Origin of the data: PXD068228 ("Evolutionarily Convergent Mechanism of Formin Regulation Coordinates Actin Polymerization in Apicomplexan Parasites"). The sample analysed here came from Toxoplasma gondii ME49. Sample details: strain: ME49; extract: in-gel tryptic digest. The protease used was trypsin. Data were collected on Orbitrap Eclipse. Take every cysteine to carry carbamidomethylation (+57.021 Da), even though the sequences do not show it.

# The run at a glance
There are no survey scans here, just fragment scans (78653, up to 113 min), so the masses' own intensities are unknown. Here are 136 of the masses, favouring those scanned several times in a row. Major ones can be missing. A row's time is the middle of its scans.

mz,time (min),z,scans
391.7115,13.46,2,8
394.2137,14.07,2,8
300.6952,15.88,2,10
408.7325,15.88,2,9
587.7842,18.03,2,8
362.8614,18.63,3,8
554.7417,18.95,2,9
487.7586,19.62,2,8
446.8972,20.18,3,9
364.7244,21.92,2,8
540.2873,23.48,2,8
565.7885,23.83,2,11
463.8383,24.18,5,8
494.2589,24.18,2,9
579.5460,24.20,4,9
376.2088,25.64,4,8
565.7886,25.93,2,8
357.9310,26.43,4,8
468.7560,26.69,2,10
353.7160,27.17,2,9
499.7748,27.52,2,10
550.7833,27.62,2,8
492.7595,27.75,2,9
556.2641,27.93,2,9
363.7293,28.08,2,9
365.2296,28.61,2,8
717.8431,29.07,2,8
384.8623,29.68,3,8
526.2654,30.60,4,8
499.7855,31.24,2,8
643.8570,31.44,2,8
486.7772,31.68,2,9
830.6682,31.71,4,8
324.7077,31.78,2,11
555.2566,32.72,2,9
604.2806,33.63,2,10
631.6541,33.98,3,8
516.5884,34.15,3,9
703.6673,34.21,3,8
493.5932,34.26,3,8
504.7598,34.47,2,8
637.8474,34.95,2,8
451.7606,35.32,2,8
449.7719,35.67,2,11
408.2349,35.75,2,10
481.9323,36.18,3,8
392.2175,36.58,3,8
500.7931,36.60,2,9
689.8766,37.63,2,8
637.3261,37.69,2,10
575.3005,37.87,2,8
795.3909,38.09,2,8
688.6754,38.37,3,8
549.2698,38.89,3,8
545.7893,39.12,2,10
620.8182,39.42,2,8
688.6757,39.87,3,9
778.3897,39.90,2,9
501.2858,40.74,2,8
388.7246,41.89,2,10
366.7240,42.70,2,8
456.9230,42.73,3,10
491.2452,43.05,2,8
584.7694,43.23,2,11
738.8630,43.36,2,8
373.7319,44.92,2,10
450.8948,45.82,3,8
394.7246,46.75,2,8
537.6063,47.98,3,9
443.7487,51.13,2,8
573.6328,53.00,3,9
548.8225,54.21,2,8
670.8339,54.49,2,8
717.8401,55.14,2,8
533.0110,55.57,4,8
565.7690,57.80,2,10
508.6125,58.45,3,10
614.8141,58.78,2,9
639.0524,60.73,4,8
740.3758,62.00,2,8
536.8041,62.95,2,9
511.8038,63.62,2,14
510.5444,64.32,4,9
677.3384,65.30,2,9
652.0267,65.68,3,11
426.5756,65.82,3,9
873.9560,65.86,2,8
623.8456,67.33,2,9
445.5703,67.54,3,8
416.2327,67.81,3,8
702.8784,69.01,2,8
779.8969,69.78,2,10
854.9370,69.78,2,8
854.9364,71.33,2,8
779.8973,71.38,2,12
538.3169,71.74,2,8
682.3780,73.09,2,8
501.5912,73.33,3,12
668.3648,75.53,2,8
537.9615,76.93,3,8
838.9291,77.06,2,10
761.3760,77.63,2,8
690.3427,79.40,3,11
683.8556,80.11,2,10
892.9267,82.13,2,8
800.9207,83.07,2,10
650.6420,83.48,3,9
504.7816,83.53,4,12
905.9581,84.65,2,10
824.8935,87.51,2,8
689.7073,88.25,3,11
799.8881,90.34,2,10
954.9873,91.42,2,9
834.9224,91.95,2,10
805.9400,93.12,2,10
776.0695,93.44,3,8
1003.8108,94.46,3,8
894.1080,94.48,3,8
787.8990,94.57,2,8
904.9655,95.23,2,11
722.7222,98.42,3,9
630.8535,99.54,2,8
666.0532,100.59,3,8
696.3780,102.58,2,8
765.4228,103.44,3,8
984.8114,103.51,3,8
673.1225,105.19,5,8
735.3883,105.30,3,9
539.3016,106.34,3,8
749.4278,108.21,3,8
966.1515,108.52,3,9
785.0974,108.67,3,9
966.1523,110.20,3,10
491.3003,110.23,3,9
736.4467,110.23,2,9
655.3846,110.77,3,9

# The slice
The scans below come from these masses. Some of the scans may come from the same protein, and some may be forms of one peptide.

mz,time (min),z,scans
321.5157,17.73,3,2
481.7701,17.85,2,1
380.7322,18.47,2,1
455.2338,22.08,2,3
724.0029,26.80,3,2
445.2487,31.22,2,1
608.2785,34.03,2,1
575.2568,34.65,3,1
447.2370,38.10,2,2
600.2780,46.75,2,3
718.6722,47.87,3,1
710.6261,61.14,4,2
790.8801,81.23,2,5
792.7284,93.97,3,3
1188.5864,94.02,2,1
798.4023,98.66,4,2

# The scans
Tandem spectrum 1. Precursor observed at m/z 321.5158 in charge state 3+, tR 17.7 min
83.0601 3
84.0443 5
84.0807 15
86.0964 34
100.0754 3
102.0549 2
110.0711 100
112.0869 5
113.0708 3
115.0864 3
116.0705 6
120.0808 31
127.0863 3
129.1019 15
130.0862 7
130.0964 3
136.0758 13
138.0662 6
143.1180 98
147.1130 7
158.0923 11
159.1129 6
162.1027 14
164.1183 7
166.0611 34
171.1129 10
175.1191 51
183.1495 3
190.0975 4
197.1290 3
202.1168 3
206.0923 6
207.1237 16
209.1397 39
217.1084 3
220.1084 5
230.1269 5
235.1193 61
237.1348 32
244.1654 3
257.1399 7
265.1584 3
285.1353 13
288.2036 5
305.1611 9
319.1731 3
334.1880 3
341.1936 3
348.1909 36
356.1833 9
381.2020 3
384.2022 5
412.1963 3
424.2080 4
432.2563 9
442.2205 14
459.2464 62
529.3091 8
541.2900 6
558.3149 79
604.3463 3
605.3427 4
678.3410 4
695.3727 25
Sequences that fit:
#1 AVPHVHFR 0.99
From: Bifunctional dihydrofolate reductase-thymidylate synthase (Q07422)
Fragment ions: 110.0711: imm(H), 112.0869: imm(R-NH3), 120.0808: imm(F), 143.1180: a2+, 158.0923: y1-NH3+, 171.1129: b2+, 175.1191: y1+, 197.1290: int. VP, 207.1237: int. PH-CO, 209.1397: int. HV-CO, 230.1269: y3++, 235.1193: int. PH, 237.1348: int. HV, 257.1399: int. HF-CO, 285.1353: int. HF, 305.1611: y2-NH3+, 334.1880: int. VPH, 348.1909: y5++, 384.2022: int. VHF, 442.2205: y3-NH3+, 459.2464: y3+, 541.2900: y4-NH3+, 558.3149: y4+, 678.3410: y5-NH3+, 695.3727: y5+

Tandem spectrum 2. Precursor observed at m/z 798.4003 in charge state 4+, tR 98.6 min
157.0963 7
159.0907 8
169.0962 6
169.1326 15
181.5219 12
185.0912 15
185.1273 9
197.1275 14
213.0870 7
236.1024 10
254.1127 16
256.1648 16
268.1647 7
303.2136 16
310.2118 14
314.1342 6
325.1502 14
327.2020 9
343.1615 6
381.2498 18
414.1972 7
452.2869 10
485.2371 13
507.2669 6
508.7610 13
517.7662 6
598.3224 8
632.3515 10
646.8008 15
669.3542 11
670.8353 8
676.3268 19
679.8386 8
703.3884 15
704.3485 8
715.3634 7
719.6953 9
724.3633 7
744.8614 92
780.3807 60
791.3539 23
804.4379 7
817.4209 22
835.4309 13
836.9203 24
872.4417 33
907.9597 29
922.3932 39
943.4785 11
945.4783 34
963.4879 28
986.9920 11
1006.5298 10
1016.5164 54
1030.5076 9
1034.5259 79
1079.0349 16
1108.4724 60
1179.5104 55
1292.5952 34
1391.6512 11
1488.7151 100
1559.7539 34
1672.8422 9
Sequences that fit:
#1 ETTPVHGLQAPSSAAAIAPVLAWMDEEDRK 0.99
From: Bifunctional dihydrofolate reductase-thymidylate synthase (Q07422)
Fragment ions: 157.0963: int. PS-CO, 159.0907: imm(W), 169.0962: int. AP, 169.1326: int. PV-CO, 185.0912: int. PS, 185.1273: int. AI, 197.1275: int. PV, 213.0870: b2-H2O+, 256.1648: int. AAI, 268.1647: int. APV, 303.2136: y2+, 310.2118: int. PVL, 314.1342: b3-H2O+, 327.2020: int. AAAI, 343.1615: int. APSS, 381.2498: int. IAPV, 414.1972: int. PSSAA, 485.2371: int. PSSAAA, 508.7610: b10-H2O++, 517.7662: b10++, 632.3515: int. PVHGLQ, 646.8008: y10++, 676.3268: y5+, 679.8386: b14-H2O++, 715.3634: b15-H2O++, 719.6953: y20+++, 724.3633: b15++, 744.8614: y12++, 780.3807: y13++, 791.3539: y6+, 817.4209: b8-H2O+, 835.4309: b8+, 836.9203: y14++, 872.4417: y15++, 907.9597: y16++, 922.3932: y7+, 943.4785: y17++, 945.4783: b9-H2O+, 963.4879: b9+, 986.9920: y18++, 1006.5298: a10+, 1016.5164: b10-H2O+, 1030.5076: y19++, 1034.5259: b10+, 1079.0349: y20++, 1108.4724: y8+, 1179.5104: y9+, 1292.5952: y10+, 1391.6512: y11+, 1488.7151: y12+, 1559.7539: y13+, 1672.8422: y14+

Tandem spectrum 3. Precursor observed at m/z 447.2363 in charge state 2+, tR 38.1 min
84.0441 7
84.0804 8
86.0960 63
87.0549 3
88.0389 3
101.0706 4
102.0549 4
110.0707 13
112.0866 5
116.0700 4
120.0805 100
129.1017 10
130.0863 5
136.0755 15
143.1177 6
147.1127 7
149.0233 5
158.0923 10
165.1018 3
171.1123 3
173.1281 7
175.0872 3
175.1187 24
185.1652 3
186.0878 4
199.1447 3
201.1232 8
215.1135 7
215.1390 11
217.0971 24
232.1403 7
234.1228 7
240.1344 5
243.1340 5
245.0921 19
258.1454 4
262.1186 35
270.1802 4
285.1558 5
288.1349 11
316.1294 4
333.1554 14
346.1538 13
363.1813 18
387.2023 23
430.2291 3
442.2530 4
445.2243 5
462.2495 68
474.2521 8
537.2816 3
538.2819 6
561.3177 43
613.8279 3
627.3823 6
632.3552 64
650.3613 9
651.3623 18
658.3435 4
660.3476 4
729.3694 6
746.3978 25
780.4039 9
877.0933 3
Sequences that fit:
#1 FNAVVMGR 0.99
From: Bifunctional dihydrofolate reductase-thymidylate synthase (Q07422)
Fragment ions: 87.0549: imm(N), 112.0866: imm(R-NH3), 120.0805: imm(F), 143.1177: int. AV-CO, 158.0923: y1-NH3+, 171.1123: int. AV, 175.1187: y1+, 186.0878: int. NA, 199.1447: int. VV, 215.1135: y2-NH3+, 232.1403: y2+, 234.1228: a2+, 245.0921: b2-NH3+, 262.1186: b2+, 270.1802: int. AVV, 285.1558: int. NAV, 288.1349: int. VMG, 316.1294: b3-NH3+, 333.1554: b3+, 346.1538: y3-NH3+, 363.1813: y3+, 445.2243: y4-NH3+, 462.2495: y4+, 561.3177: y5+, 632.3552: y6+, 729.3694: y7-NH3+, 746.3978: y7+

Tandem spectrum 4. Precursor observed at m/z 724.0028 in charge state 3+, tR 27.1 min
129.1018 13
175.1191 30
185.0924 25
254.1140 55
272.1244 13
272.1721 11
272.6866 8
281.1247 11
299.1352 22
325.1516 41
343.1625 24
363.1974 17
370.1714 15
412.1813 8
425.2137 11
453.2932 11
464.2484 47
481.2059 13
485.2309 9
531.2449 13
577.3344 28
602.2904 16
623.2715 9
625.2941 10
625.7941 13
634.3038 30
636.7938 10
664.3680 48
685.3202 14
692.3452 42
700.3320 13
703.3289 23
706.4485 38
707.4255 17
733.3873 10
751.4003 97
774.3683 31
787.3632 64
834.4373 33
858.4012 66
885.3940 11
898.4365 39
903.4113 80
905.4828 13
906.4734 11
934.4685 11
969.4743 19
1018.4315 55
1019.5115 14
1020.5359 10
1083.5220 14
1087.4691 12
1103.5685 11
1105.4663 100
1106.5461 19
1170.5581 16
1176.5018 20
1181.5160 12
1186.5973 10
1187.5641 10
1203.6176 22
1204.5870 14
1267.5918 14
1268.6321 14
Sequences that fit:
#1 KTDDAATAEPSNAM[Oxidation]SSLTSTR 0.99
From: Bifunctional dihydrofolate reductase-thymidylate synthase (Q07422)
Fragment ions: 175.1191: y1+, 185.0924: int. PS, 281.1247: int. PSN-H2O, 299.1352: int. PSN, 343.1625: b7-H2O++, 363.1974: y3+, 464.2484: y4+, 531.2449: b5+, 577.3344: y5+, 602.2904: b6+, 625.2941: y12-H2O++, 625.7941: y12-NH3++, 634.3038: y12++, 636.7938: b13++, 664.3680: y6+, 685.3202: b7-H2O+, 703.3289: b7+, 733.3873: y7-H2O+, 751.4003: y7+, 774.3683: b8+, 834.4373: y8-CH4SO+, 885.3940: b9-H2O+, 898.4365: y8+, 903.4113: b9+, 969.4743: y9+, 1083.5220: y10+, 1106.5461: y11-CH4SO+, 1170.5581: y11+, 1267.5918: y12+

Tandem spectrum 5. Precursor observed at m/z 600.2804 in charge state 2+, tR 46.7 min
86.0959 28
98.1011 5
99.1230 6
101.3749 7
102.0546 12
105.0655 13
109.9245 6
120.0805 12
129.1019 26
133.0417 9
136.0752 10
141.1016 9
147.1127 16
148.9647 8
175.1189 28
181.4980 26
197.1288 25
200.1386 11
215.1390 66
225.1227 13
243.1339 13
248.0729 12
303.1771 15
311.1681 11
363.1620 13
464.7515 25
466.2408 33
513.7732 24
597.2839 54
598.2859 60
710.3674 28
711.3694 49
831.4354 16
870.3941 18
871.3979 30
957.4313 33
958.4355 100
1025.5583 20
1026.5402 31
Sequences that fit:
#1 ELSCIMYQR 0.99
From: Bifunctional dihydrofolate reductase-thymidylate synthase (Q07422)
Fragment ions: 86.0959: imm(L/I), 102.0546: a1+, 133.0417: imm(C(cam)), 136.0752: imm(Y), 175.1189: y1+, 215.1390: a2+, 225.1227: b2-H2O+, 243.1339: b2+, 303.1771: y2+, 466.2408: y3+, 597.2839: y4+, 710.3674: y5+, 870.3941: y6+, 957.4313: y7+

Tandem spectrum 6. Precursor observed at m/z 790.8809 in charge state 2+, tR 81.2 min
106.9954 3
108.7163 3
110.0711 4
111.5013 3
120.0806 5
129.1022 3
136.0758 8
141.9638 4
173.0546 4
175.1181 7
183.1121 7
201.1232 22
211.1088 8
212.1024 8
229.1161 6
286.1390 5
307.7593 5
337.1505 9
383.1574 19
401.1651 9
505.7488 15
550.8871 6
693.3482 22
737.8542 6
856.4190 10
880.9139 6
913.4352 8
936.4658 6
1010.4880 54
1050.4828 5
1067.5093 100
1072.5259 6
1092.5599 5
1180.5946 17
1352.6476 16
Sequences that fit:
#1 EVGDIGPGYGFQWR 0.99
From: Bifunctional dihydrofolate reductase-thymidylate synthase (Q07422)
Fragment ions: 120.0806: imm(F), 136.0758: imm(Y), 173.0546: int. GD, 175.1181: y1+, 201.1232: a2+, 211.1088: b2-H2O+, 212.1024: int. GPG, 229.1161: b2+, 286.1390: b3+, 383.1574: b4-H2O+, 401.1651: b4+, 505.7488: y8++, 693.3482: y5+, 856.4190: y6+, 913.4352: y7+, 1010.4880: y8+, 1050.4828: y9-NH3+, 1067.5093: y9+, 1180.5946: y10+, 1352.6476: y12+

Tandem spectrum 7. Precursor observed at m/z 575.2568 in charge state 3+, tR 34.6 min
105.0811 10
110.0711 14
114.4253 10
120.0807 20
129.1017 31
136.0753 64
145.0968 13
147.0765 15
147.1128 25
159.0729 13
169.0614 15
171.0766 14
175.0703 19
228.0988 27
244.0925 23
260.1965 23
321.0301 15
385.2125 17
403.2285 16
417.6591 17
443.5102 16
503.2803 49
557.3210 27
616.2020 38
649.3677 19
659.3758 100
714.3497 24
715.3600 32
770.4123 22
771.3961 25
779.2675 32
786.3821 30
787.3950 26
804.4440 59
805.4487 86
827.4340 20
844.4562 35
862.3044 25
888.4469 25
Sequences that fit:
#1 DM[Oxidation]HTDYTGQGVDQLK 0.99
From: Bifunctional dihydrofolate reductase-thymidylate synthase (Q07422)
Fragment ions: 110.0711: imm(H), 129.1017: y1-H2O+, 136.0753: imm(Y), 147.1128: y1+, 244.0925: int. DQ, 260.1965: y2+, 385.2125: y7-H2O++, 503.2803: y4+, 616.2020: b5+, 659.3758: y6+, 770.4123: y7-NH3+, 779.2675: b6+, 827.4340: y8-NH3+, 844.4562: y8+, 862.3044: b7-H2O+

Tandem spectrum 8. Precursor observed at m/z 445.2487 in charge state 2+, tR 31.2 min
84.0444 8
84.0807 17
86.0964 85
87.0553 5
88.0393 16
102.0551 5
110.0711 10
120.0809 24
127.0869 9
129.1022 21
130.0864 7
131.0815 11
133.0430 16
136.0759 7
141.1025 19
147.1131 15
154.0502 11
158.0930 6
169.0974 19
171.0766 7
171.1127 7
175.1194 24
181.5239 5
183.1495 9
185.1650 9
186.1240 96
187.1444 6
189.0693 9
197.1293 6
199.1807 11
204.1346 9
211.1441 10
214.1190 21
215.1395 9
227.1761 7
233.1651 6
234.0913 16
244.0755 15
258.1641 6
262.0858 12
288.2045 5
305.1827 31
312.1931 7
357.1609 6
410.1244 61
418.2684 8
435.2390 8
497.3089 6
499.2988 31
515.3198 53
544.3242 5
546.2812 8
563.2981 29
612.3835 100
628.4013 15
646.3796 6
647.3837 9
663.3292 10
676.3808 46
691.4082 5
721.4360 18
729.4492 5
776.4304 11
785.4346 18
Sequences that fit:
#1 NVIQM[Oxidation]LR 0.99
From: Bifunctional dihydrofolate reductase-thymidylate synthase (Q07422)
Fragment ions: 84.0444: imm(Q-NH3), 86.0964: imm(L/I), 87.0553: a1+, 158.0930: y1-NH3+, 175.1194: y1+, 186.1240: a2+, 214.1190: b2+, 288.2045: y2+, 435.2390: y3+, 499.2988: y4-CH4SO+, 563.2981: y4+, 612.3835: y5-CH4SO+, 676.3808: y5+

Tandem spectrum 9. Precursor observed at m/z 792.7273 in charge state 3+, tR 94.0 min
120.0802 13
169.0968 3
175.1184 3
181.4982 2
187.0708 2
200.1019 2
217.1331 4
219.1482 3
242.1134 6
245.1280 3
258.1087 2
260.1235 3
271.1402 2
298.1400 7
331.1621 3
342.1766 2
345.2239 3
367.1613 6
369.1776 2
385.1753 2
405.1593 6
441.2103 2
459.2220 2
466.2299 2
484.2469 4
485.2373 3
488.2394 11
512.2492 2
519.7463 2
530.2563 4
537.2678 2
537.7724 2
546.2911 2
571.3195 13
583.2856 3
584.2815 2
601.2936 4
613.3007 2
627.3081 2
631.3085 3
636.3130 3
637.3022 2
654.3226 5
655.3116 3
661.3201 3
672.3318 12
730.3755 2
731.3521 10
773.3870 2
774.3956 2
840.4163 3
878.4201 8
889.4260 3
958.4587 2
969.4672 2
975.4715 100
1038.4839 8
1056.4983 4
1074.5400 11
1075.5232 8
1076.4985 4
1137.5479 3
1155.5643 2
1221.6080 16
Sequences that fit:
#1 STAAQAAAPAESVFVPFCPELGR 0.99
From: Bifunctional dihydrofolate reductase-thymidylate synthase (Q07422)
Fragment ions: 120.0802: imm(F), 169.0968: int. AP, 175.1184: y1+, 200.1019: int. AQ, 217.1331: int. PF-CO, 242.1134: b3-H2O+, 245.1280: int. PF, 260.1235: b3+, 271.1402: int. AAQ, 298.1400: int. PAE, 331.1621: b4+, 342.1766: int. AAQA, 345.2239: y3+, 369.1776: int. APAE, 405.1593: int. PFC, 441.2103: b5-H2O+, 459.2220: b5+, 488.2394: y8++, 512.2492: b6-H2O+, 530.2563: b6+, 537.7724: y9++, 571.3195: y5+, 583.2856: b7-H2O+, 601.2936: b7+, 631.3085: int. PAESVF, 654.3226: b8-H2O+, 655.3116: b8-NH3+, 672.3318: b8+, 731.3521: y6+, 840.4163: b10+, 878.4201: y7+, 969.4672: b11+, 975.4715: y8+, 1038.4839: b12-H2O+, 1056.4983: b12+, 1074.5400: y9+, 1137.5479: b13-H2O+, 1155.5643: b13+, 1221.6080: y10+

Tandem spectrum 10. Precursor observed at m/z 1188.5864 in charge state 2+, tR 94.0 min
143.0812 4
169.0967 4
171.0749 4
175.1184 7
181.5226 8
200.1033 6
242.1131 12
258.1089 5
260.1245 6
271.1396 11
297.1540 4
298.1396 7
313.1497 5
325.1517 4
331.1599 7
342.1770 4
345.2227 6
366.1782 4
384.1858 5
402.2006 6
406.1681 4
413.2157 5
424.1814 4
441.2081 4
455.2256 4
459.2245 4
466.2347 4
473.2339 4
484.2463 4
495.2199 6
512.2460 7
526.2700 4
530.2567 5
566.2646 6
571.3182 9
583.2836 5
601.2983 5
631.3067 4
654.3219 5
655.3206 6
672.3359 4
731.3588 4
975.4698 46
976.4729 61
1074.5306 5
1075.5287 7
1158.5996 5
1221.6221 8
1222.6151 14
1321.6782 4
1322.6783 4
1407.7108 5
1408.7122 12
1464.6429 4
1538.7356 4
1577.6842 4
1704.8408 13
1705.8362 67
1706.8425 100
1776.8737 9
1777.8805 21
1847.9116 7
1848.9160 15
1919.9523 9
Same neutral mass as scan 9, at another charge and at about the same time. The peaks in common include scan 9's b8+, y1+, y3+, y5+, y6+, y8+, y9+ and y10+.
Sequences that fit:
#1 STAAQAAAPAESVFVPFCPELGR 0.99
From: Bifunctional dihydrofolate reductase-thymidylate synthase (Q07422)
Fragment ions: 171.0749: b2-H2O+, 175.1184: y1+, 242.1131: b3-H2O+, 260.1245: b3+, 271.1396: int. AAQ, 298.1396: int. PAE, 313.1497: b4-H2O+, 331.1599: b4+, 342.1770: int. AAQA, 345.2227: y3+, 441.2081: b5-H2O+, 459.2245: b5+, 512.2460: b6-H2O+, 530.2567: b6+, 571.3182: y5+, 583.2836: b7-H2O+, 601.2983: b7+, 631.3067: int. PAESVF, 654.3219: b8-H2O+, 672.3359: b8+, 731.3588: y6+, 975.4698: y8+, 1074.5306: y9+, 1221.6221: y10+, 1407.7108: y12+, 1704.8408: y15+

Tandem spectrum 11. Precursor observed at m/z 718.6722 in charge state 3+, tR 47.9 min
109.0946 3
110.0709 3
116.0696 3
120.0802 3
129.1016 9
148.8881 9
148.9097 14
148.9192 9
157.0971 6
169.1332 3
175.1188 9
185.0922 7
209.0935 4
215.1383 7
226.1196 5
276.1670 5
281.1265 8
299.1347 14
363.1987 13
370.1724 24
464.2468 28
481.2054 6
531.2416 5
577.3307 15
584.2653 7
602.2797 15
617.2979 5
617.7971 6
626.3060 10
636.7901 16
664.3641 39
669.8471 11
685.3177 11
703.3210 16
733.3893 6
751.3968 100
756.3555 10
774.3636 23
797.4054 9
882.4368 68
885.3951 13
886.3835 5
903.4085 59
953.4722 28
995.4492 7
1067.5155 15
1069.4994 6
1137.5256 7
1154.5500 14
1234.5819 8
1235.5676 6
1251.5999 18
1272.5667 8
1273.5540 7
Relative to scan 4, this peptide measures about 15.99 Da lighter. Shared peaks include that scan's b9+, b13++, y1+, y3+, y4+, y5+, y6+ and y7+. Shifted by that mass: that scan's y8+ to 882.4368, y9+ to 953.4722, y10+ to 1067.5155, y11+ to 1154.5500, y12+ to 1251.5999.
Sequences that fit:
#1 KTDDAATAEPSNAMSSLTSTR 0.99
From: Bifunctional dihydrofolate reductase-thymidylate synthase (Q07422)
Fragment ions: 157.0971: int. PS-CO, 175.1188: y1+, 185.0922: int. PS, 215.1383: int. LT, 276.1670: y2+, 281.1265: int. PSN-H2O, 299.1347: int. PSN, 363.1987: y3+, 370.1724: int. PSNA, 464.2468: y4+, 531.2416: b5+, 577.3307: y5+, 584.2653: b6-H2O+, 602.2797: b6+, 617.2979: y12-H2O++, 617.7971: y12-NH3++, 626.3060: y12++, 636.7901: b13++, 664.3641: y6+, 685.3177: b7-H2O+, 703.3210: b7+, 733.3893: y7-H2O+, 751.3968: y7+, 756.3555: b8-H2O+, 774.3636: b8+, 882.4368: y8+, 885.3951: b9-H2O+, 886.3835: b9-NH3+, 903.4085: b9+, 953.4722: y9+, 1067.5155: y10+, 1137.5256: y11-NH3+, 1154.5500: y11+, 1234.5819: y12-NH3+, 1251.5999: y12+, 1272.5667: b13+

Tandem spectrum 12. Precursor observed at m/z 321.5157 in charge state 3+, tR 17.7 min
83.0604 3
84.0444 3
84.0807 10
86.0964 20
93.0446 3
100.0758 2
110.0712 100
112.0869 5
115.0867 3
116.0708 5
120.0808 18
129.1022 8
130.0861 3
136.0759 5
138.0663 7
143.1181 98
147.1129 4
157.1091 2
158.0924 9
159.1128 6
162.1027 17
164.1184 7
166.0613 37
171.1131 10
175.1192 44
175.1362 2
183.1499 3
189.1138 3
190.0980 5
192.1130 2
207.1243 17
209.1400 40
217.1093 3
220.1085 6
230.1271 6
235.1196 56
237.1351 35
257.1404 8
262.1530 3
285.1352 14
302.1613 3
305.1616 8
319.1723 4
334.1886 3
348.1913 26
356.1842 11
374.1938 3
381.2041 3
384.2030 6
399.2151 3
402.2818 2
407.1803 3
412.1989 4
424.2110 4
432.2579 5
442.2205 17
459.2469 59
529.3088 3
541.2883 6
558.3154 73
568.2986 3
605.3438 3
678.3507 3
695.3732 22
The same precursor as scan 1 and at about the same time. Recurring here: that scan's b2+, y1+, y3+, y3++, y4+, y5+ and y5++.
Sequences that fit:
#1 AVPHVHFR 0.99
From: Bifunctional dihydrofolate reductase-thymidylate synthase (Q07422)
Fragment ions: 110.0712: imm(H), 112.0869: imm(R-NH3), 120.0808: imm(F), 143.1181: a2+, 157.1091: y1-H2O+, 158.0924: y1-NH3+, 171.1131: b2+, 175.1192: y1+, 207.1243: int. PH-CO, 209.1400: int. HV-CO, 230.1271: y3++, 235.1196: int. PH, 237.1351: int. HV, 257.1404: int. HF-CO, 285.1352: int. HF, 305.1616: y2-NH3+, 334.1886: int. VPH, 348.1913: y5++, 374.1938: int. HVH, 384.2030: int. VHF, 442.2205: y3-NH3+, 459.2469: y3+, 541.2883: y4-NH3+, 558.3154: y4+, 678.3507: y5-NH3+, 695.3732: y5+

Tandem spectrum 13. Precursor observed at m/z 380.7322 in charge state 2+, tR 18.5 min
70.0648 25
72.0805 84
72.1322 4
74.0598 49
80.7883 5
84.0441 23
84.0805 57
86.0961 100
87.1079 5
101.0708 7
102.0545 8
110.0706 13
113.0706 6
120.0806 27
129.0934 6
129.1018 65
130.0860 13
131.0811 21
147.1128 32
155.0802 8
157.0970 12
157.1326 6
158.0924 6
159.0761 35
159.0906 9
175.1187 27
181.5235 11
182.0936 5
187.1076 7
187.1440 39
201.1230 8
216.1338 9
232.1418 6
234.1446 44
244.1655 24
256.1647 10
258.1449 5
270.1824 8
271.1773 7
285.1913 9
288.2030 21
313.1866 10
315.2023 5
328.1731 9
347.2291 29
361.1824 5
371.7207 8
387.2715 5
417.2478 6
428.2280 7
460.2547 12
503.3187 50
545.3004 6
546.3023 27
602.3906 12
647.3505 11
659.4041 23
Sequences that fit:
#1 TGVGVISK 0.99
From: Bifunctional dihydrofolate reductase-thymidylate synthase (Q07422)
Fragment ions: 72.0805: imm(V), 74.0598: a1+, 84.0805: imm(K-NH3), 86.0961: imm(L/I), 129.1018: y1-H2O+, 130.0860: y1-NH3+, 131.0811: a2+, 147.1128: y1+, 157.0970: int. GV, 159.0761: b2+, 201.1230: int. IS, 216.1338: y2-H2O+, 234.1446: y2+, 256.1647: int. VGV, 258.1449: b3+, 270.1824: int. GVI, 313.1866: int. GVGV, 347.2291: y3+, 503.3187: y5+, 602.3906: y6+, 659.4041: y7+

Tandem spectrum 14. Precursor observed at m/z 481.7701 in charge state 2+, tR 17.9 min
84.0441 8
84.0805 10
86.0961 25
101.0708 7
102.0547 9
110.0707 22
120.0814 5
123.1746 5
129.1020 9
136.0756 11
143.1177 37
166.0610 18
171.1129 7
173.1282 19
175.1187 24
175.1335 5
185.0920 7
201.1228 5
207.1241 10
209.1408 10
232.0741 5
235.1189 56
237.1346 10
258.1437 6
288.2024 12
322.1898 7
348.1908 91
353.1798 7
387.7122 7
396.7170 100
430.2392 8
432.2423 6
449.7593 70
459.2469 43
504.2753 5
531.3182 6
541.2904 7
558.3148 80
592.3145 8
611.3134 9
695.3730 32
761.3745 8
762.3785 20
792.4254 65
Same neutral mass as scan 1, at another charge and at about the same time. Recurring here: that scan's b2+, y1+, y3+, y4+, y5+ and y5++.
Sequences that fit:
#1 AVPHVHFR 0.99
From: Bifunctional dihydrofolate reductase-thymidylate synthase (Q07422)
Fragment ions: 110.0707: imm(H), 120.0814: imm(F), 143.1177: a2+, 171.1129: b2+, 175.1187: y1+, 207.1241: int. PH-CO, 209.1408: int. HV-CO, 235.1189: int. PH, 237.1346: int. HV, 322.1898: y2+, 348.1908: y5++, 396.7170: y6++, 459.2469: y3+, 541.2904: y4-NH3+, 558.3148: y4+, 695.3730: y5+, 792.4254: y6+

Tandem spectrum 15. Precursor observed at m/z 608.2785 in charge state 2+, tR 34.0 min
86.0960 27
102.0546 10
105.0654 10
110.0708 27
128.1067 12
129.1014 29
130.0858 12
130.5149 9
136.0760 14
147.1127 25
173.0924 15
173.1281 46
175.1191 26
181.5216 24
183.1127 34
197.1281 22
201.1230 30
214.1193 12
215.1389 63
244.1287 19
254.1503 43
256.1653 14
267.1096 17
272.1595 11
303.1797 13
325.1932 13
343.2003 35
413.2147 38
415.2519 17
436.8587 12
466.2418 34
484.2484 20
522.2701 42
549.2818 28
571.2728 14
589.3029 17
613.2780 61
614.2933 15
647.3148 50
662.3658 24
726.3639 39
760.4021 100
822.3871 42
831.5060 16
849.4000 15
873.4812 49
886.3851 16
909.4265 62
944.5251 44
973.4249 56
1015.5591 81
Relative to scan 5, this peptide measures about 16.00 Da heavier. The peaks in common include scan 5's y1+, y2+ and y3+. Shifted by that mass: scan 5's y4+ to 613.2780, y5+ to 726.3639, y6+ to 886.3851, y7+ to 973.4249.
Sequences that fit:
#1 ELSCIM[Oxidation]YQR 0.99
From: Bifunctional dihydrofolate reductase-thymidylate synthase (Q07422)
Fragment ions: 86.0960: imm(L/I), 102.0546: a1+, 136.0760: imm(Y), 175.1191: y1+, 215.1389: a2+, 303.1797: y2+, 466.2418: y3+, 549.2818: y4-CH4SO+, 613.2780: y4+, 662.3658: y5-CH4SO+, 726.3639: y5+, 886.3851: y6+, 909.4265: y7-CH4SO+, 973.4249: y7+
Likely co-fragmented peptide: VTAAILYAHEK (2+), giving 147.1127: y1+, 201.1230: b2+, 272.1595: b3+, 343.2003: b4+, 413.2147: y3+, 647.3148: y5+, 760.4021: y6+, 873.4812: y7+, 944.5251: y8+, 1015.5591: y9+

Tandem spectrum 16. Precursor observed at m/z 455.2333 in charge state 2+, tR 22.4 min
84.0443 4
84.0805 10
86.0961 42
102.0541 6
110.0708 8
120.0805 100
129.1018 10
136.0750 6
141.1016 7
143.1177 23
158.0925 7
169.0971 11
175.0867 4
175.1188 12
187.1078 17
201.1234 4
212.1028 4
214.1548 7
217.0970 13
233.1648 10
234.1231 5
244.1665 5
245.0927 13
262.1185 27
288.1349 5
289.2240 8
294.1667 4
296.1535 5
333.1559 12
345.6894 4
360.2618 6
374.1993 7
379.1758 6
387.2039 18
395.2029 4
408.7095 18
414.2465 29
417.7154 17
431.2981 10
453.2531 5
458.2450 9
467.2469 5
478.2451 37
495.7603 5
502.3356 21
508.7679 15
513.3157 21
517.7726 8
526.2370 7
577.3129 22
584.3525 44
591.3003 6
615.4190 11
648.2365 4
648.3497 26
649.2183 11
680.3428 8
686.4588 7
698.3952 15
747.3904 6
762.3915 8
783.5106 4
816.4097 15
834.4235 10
Relative to scan 3, this peptide measures about 15.99 Da heavier. Recurring here: scan 3's b2+, b3+ and y1+. Shifted by that mass: that scan's y3+ to 379.1758, y4+ to 478.2451, y5+ to 577.3129, y6+ to 648.3497, y7+ to 762.3915.
Sequences that fit:
#1 FNAVVM[Oxidation]GR 0.99
From: Bifunctional dihydrofolate reductase-thymidylate synthase (Q07422)
Fragment ions: 120.0805: imm(F), 158.0925: y1-NH3+, 175.1188: y1+, 234.1231: a2+, 245.0927: b2-NH3+, 262.1185: b2+, 333.1559: b3+, 379.1758: y3+, 414.2465: y4-CH4SO+, 478.2451: y4+, 513.3157: y5-CH4SO+, 577.3129: y5+, 584.3525: y6-CH4SO+, 648.3497: y6+, 698.3952: y7-CH4SO+, 762.3915: y7+

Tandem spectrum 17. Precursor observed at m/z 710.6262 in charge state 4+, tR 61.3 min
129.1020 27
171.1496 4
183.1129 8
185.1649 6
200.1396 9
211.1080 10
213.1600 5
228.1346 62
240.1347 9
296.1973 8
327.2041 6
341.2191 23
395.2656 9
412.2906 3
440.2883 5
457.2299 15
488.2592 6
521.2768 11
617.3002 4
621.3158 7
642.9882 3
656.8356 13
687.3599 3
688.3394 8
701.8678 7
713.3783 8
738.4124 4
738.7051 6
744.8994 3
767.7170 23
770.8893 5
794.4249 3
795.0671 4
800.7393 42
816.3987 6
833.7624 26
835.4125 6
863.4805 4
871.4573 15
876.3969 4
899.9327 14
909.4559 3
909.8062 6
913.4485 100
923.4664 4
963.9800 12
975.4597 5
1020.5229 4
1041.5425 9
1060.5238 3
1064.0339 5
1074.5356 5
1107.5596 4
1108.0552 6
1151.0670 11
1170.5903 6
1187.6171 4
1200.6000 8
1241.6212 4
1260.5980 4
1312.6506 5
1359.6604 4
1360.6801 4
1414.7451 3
Sequences that fit:
#1 LNIVVSSSLKEEDIAAEKPQAEGQQR 0.99
From: Bifunctional dihydrofolate reductase-thymidylate synthase (Q07422)
Fragment ions: 185.1649: int. IV-CO, 200.1396: a2+, 211.1080: b2-NH3+, 213.1600: int. IV, 228.1346: b2+, 327.2041: int. NIV, 341.2191: b3+, 412.2906: a4+, 440.2883: b4+, 457.2299: y8++, 488.2592: y4+, 521.2768: y9++, 617.3002: y5+, 621.3158: y11++, 642.9882: y17+++, 656.8356: y12++, 688.3394: y6+, 713.3783: y13++, 738.7051: y20+++, 767.7170: y21+++, 770.8893: y14++, 800.7393: y22+++, 816.3987: y7+, 833.7624: y23+++, 835.4125: y15++, 871.4573: y24+++, 899.9327: y16++, 913.4485: y8+, 963.9800: y17++, 1020.5229: y18++, 1041.5425: y9+, 1064.0339: y19++, 1107.5596: y20++, 1108.0552: y20++ isotope, 1151.0670: y21++, 1170.5903: y10+, 1200.6000: y22++, 1241.6212: y11+, 1312.6506: y12+, 1414.7451: b13+

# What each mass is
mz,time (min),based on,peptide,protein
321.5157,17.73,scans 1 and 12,AVPHVHFR,Bifunctional dihydrofolate reductase-thymidylate synthase (Q07422)
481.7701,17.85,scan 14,AVPHVHFR,Bifunctional dihydrofolate reductase-thymidylate synthase (Q07422)
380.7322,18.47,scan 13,TGVGVISK,Bifunctional dihydrofolate reductase-thymidylate synthase (Q07422)
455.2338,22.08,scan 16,FNAVVM[Oxidation]GR,Bifunctional dihydrofolate reductase-thymidylate synthase (Q07422)
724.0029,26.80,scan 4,KTDDAATAEPSNAM[Oxidation]SSLTSTR,Bifunctional dihydrofolate reductase-thymidylate synthase (Q07422)
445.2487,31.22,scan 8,NVIQM[Oxidation]LR,Bifunctional dihydrofolate reductase-thymidylate synthase (Q07422)
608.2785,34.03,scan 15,ELSCIM[Oxidation]YQR,Bifunctional dihydrofolate reductase-thymidylate synthase (Q07422)
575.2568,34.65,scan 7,DM[Oxidation]HTDYTGQGVDQLK,Bifunctional dihydrofolate reductase-thymidylate synthase (Q07422)
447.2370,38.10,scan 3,FNAVVMGR,Bifunctional dihydrofolate reductase-thymidylate synthase (Q07422)
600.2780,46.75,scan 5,ELSCIMYQR,Bifunctional dihydrofolate reductase-thymidylate synthase (Q07422)
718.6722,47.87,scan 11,KTDDAATAEPSNAMSSLTSTR,Bifunctional dihydrofolate reductase-thymidylate synthase (Q07422)
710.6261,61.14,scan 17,LNIVVSSSLKEEDIAAEKPQAEGQQR,Bifunctional dihydrofolate reductase-thymidylate synthase (Q07422)
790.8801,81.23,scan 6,EVGDIGPGYGFQWR,Bifunctional dihydrofolate reductase-thymidylate synthase (Q07422)
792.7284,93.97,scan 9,STAAQAAAPAESVFVPFCPELGR,Bifunctional dihydrofolate reductase-thymidylate synthase (Q07422)
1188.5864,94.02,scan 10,STAAQAAAPAESVFVPFCPELGR,Bifunctional dihydrofolate reductase-thymidylate synthase (Q07422)
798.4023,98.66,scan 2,ETTPVHGLQAPSSAAAIAPVLAWMDEEDRK,Bifunctional dihydrofolate reductase-thymidylate synthase (Q07422)

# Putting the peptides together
- Scans 1, 2, 3, 4, 5, 6, 7, 8, 9, 10, 11, 12, 13, 14, 15, 16 and 17: 11 peptides of Bifunctional dihydrofolate reductase-thymidylate synthase (Q07422). These scans cover residues 74-81, 98-123, 197-219, 253-303, 313-320, 345-352, 421-434, 442-463 and 502-510 of its 610 residues.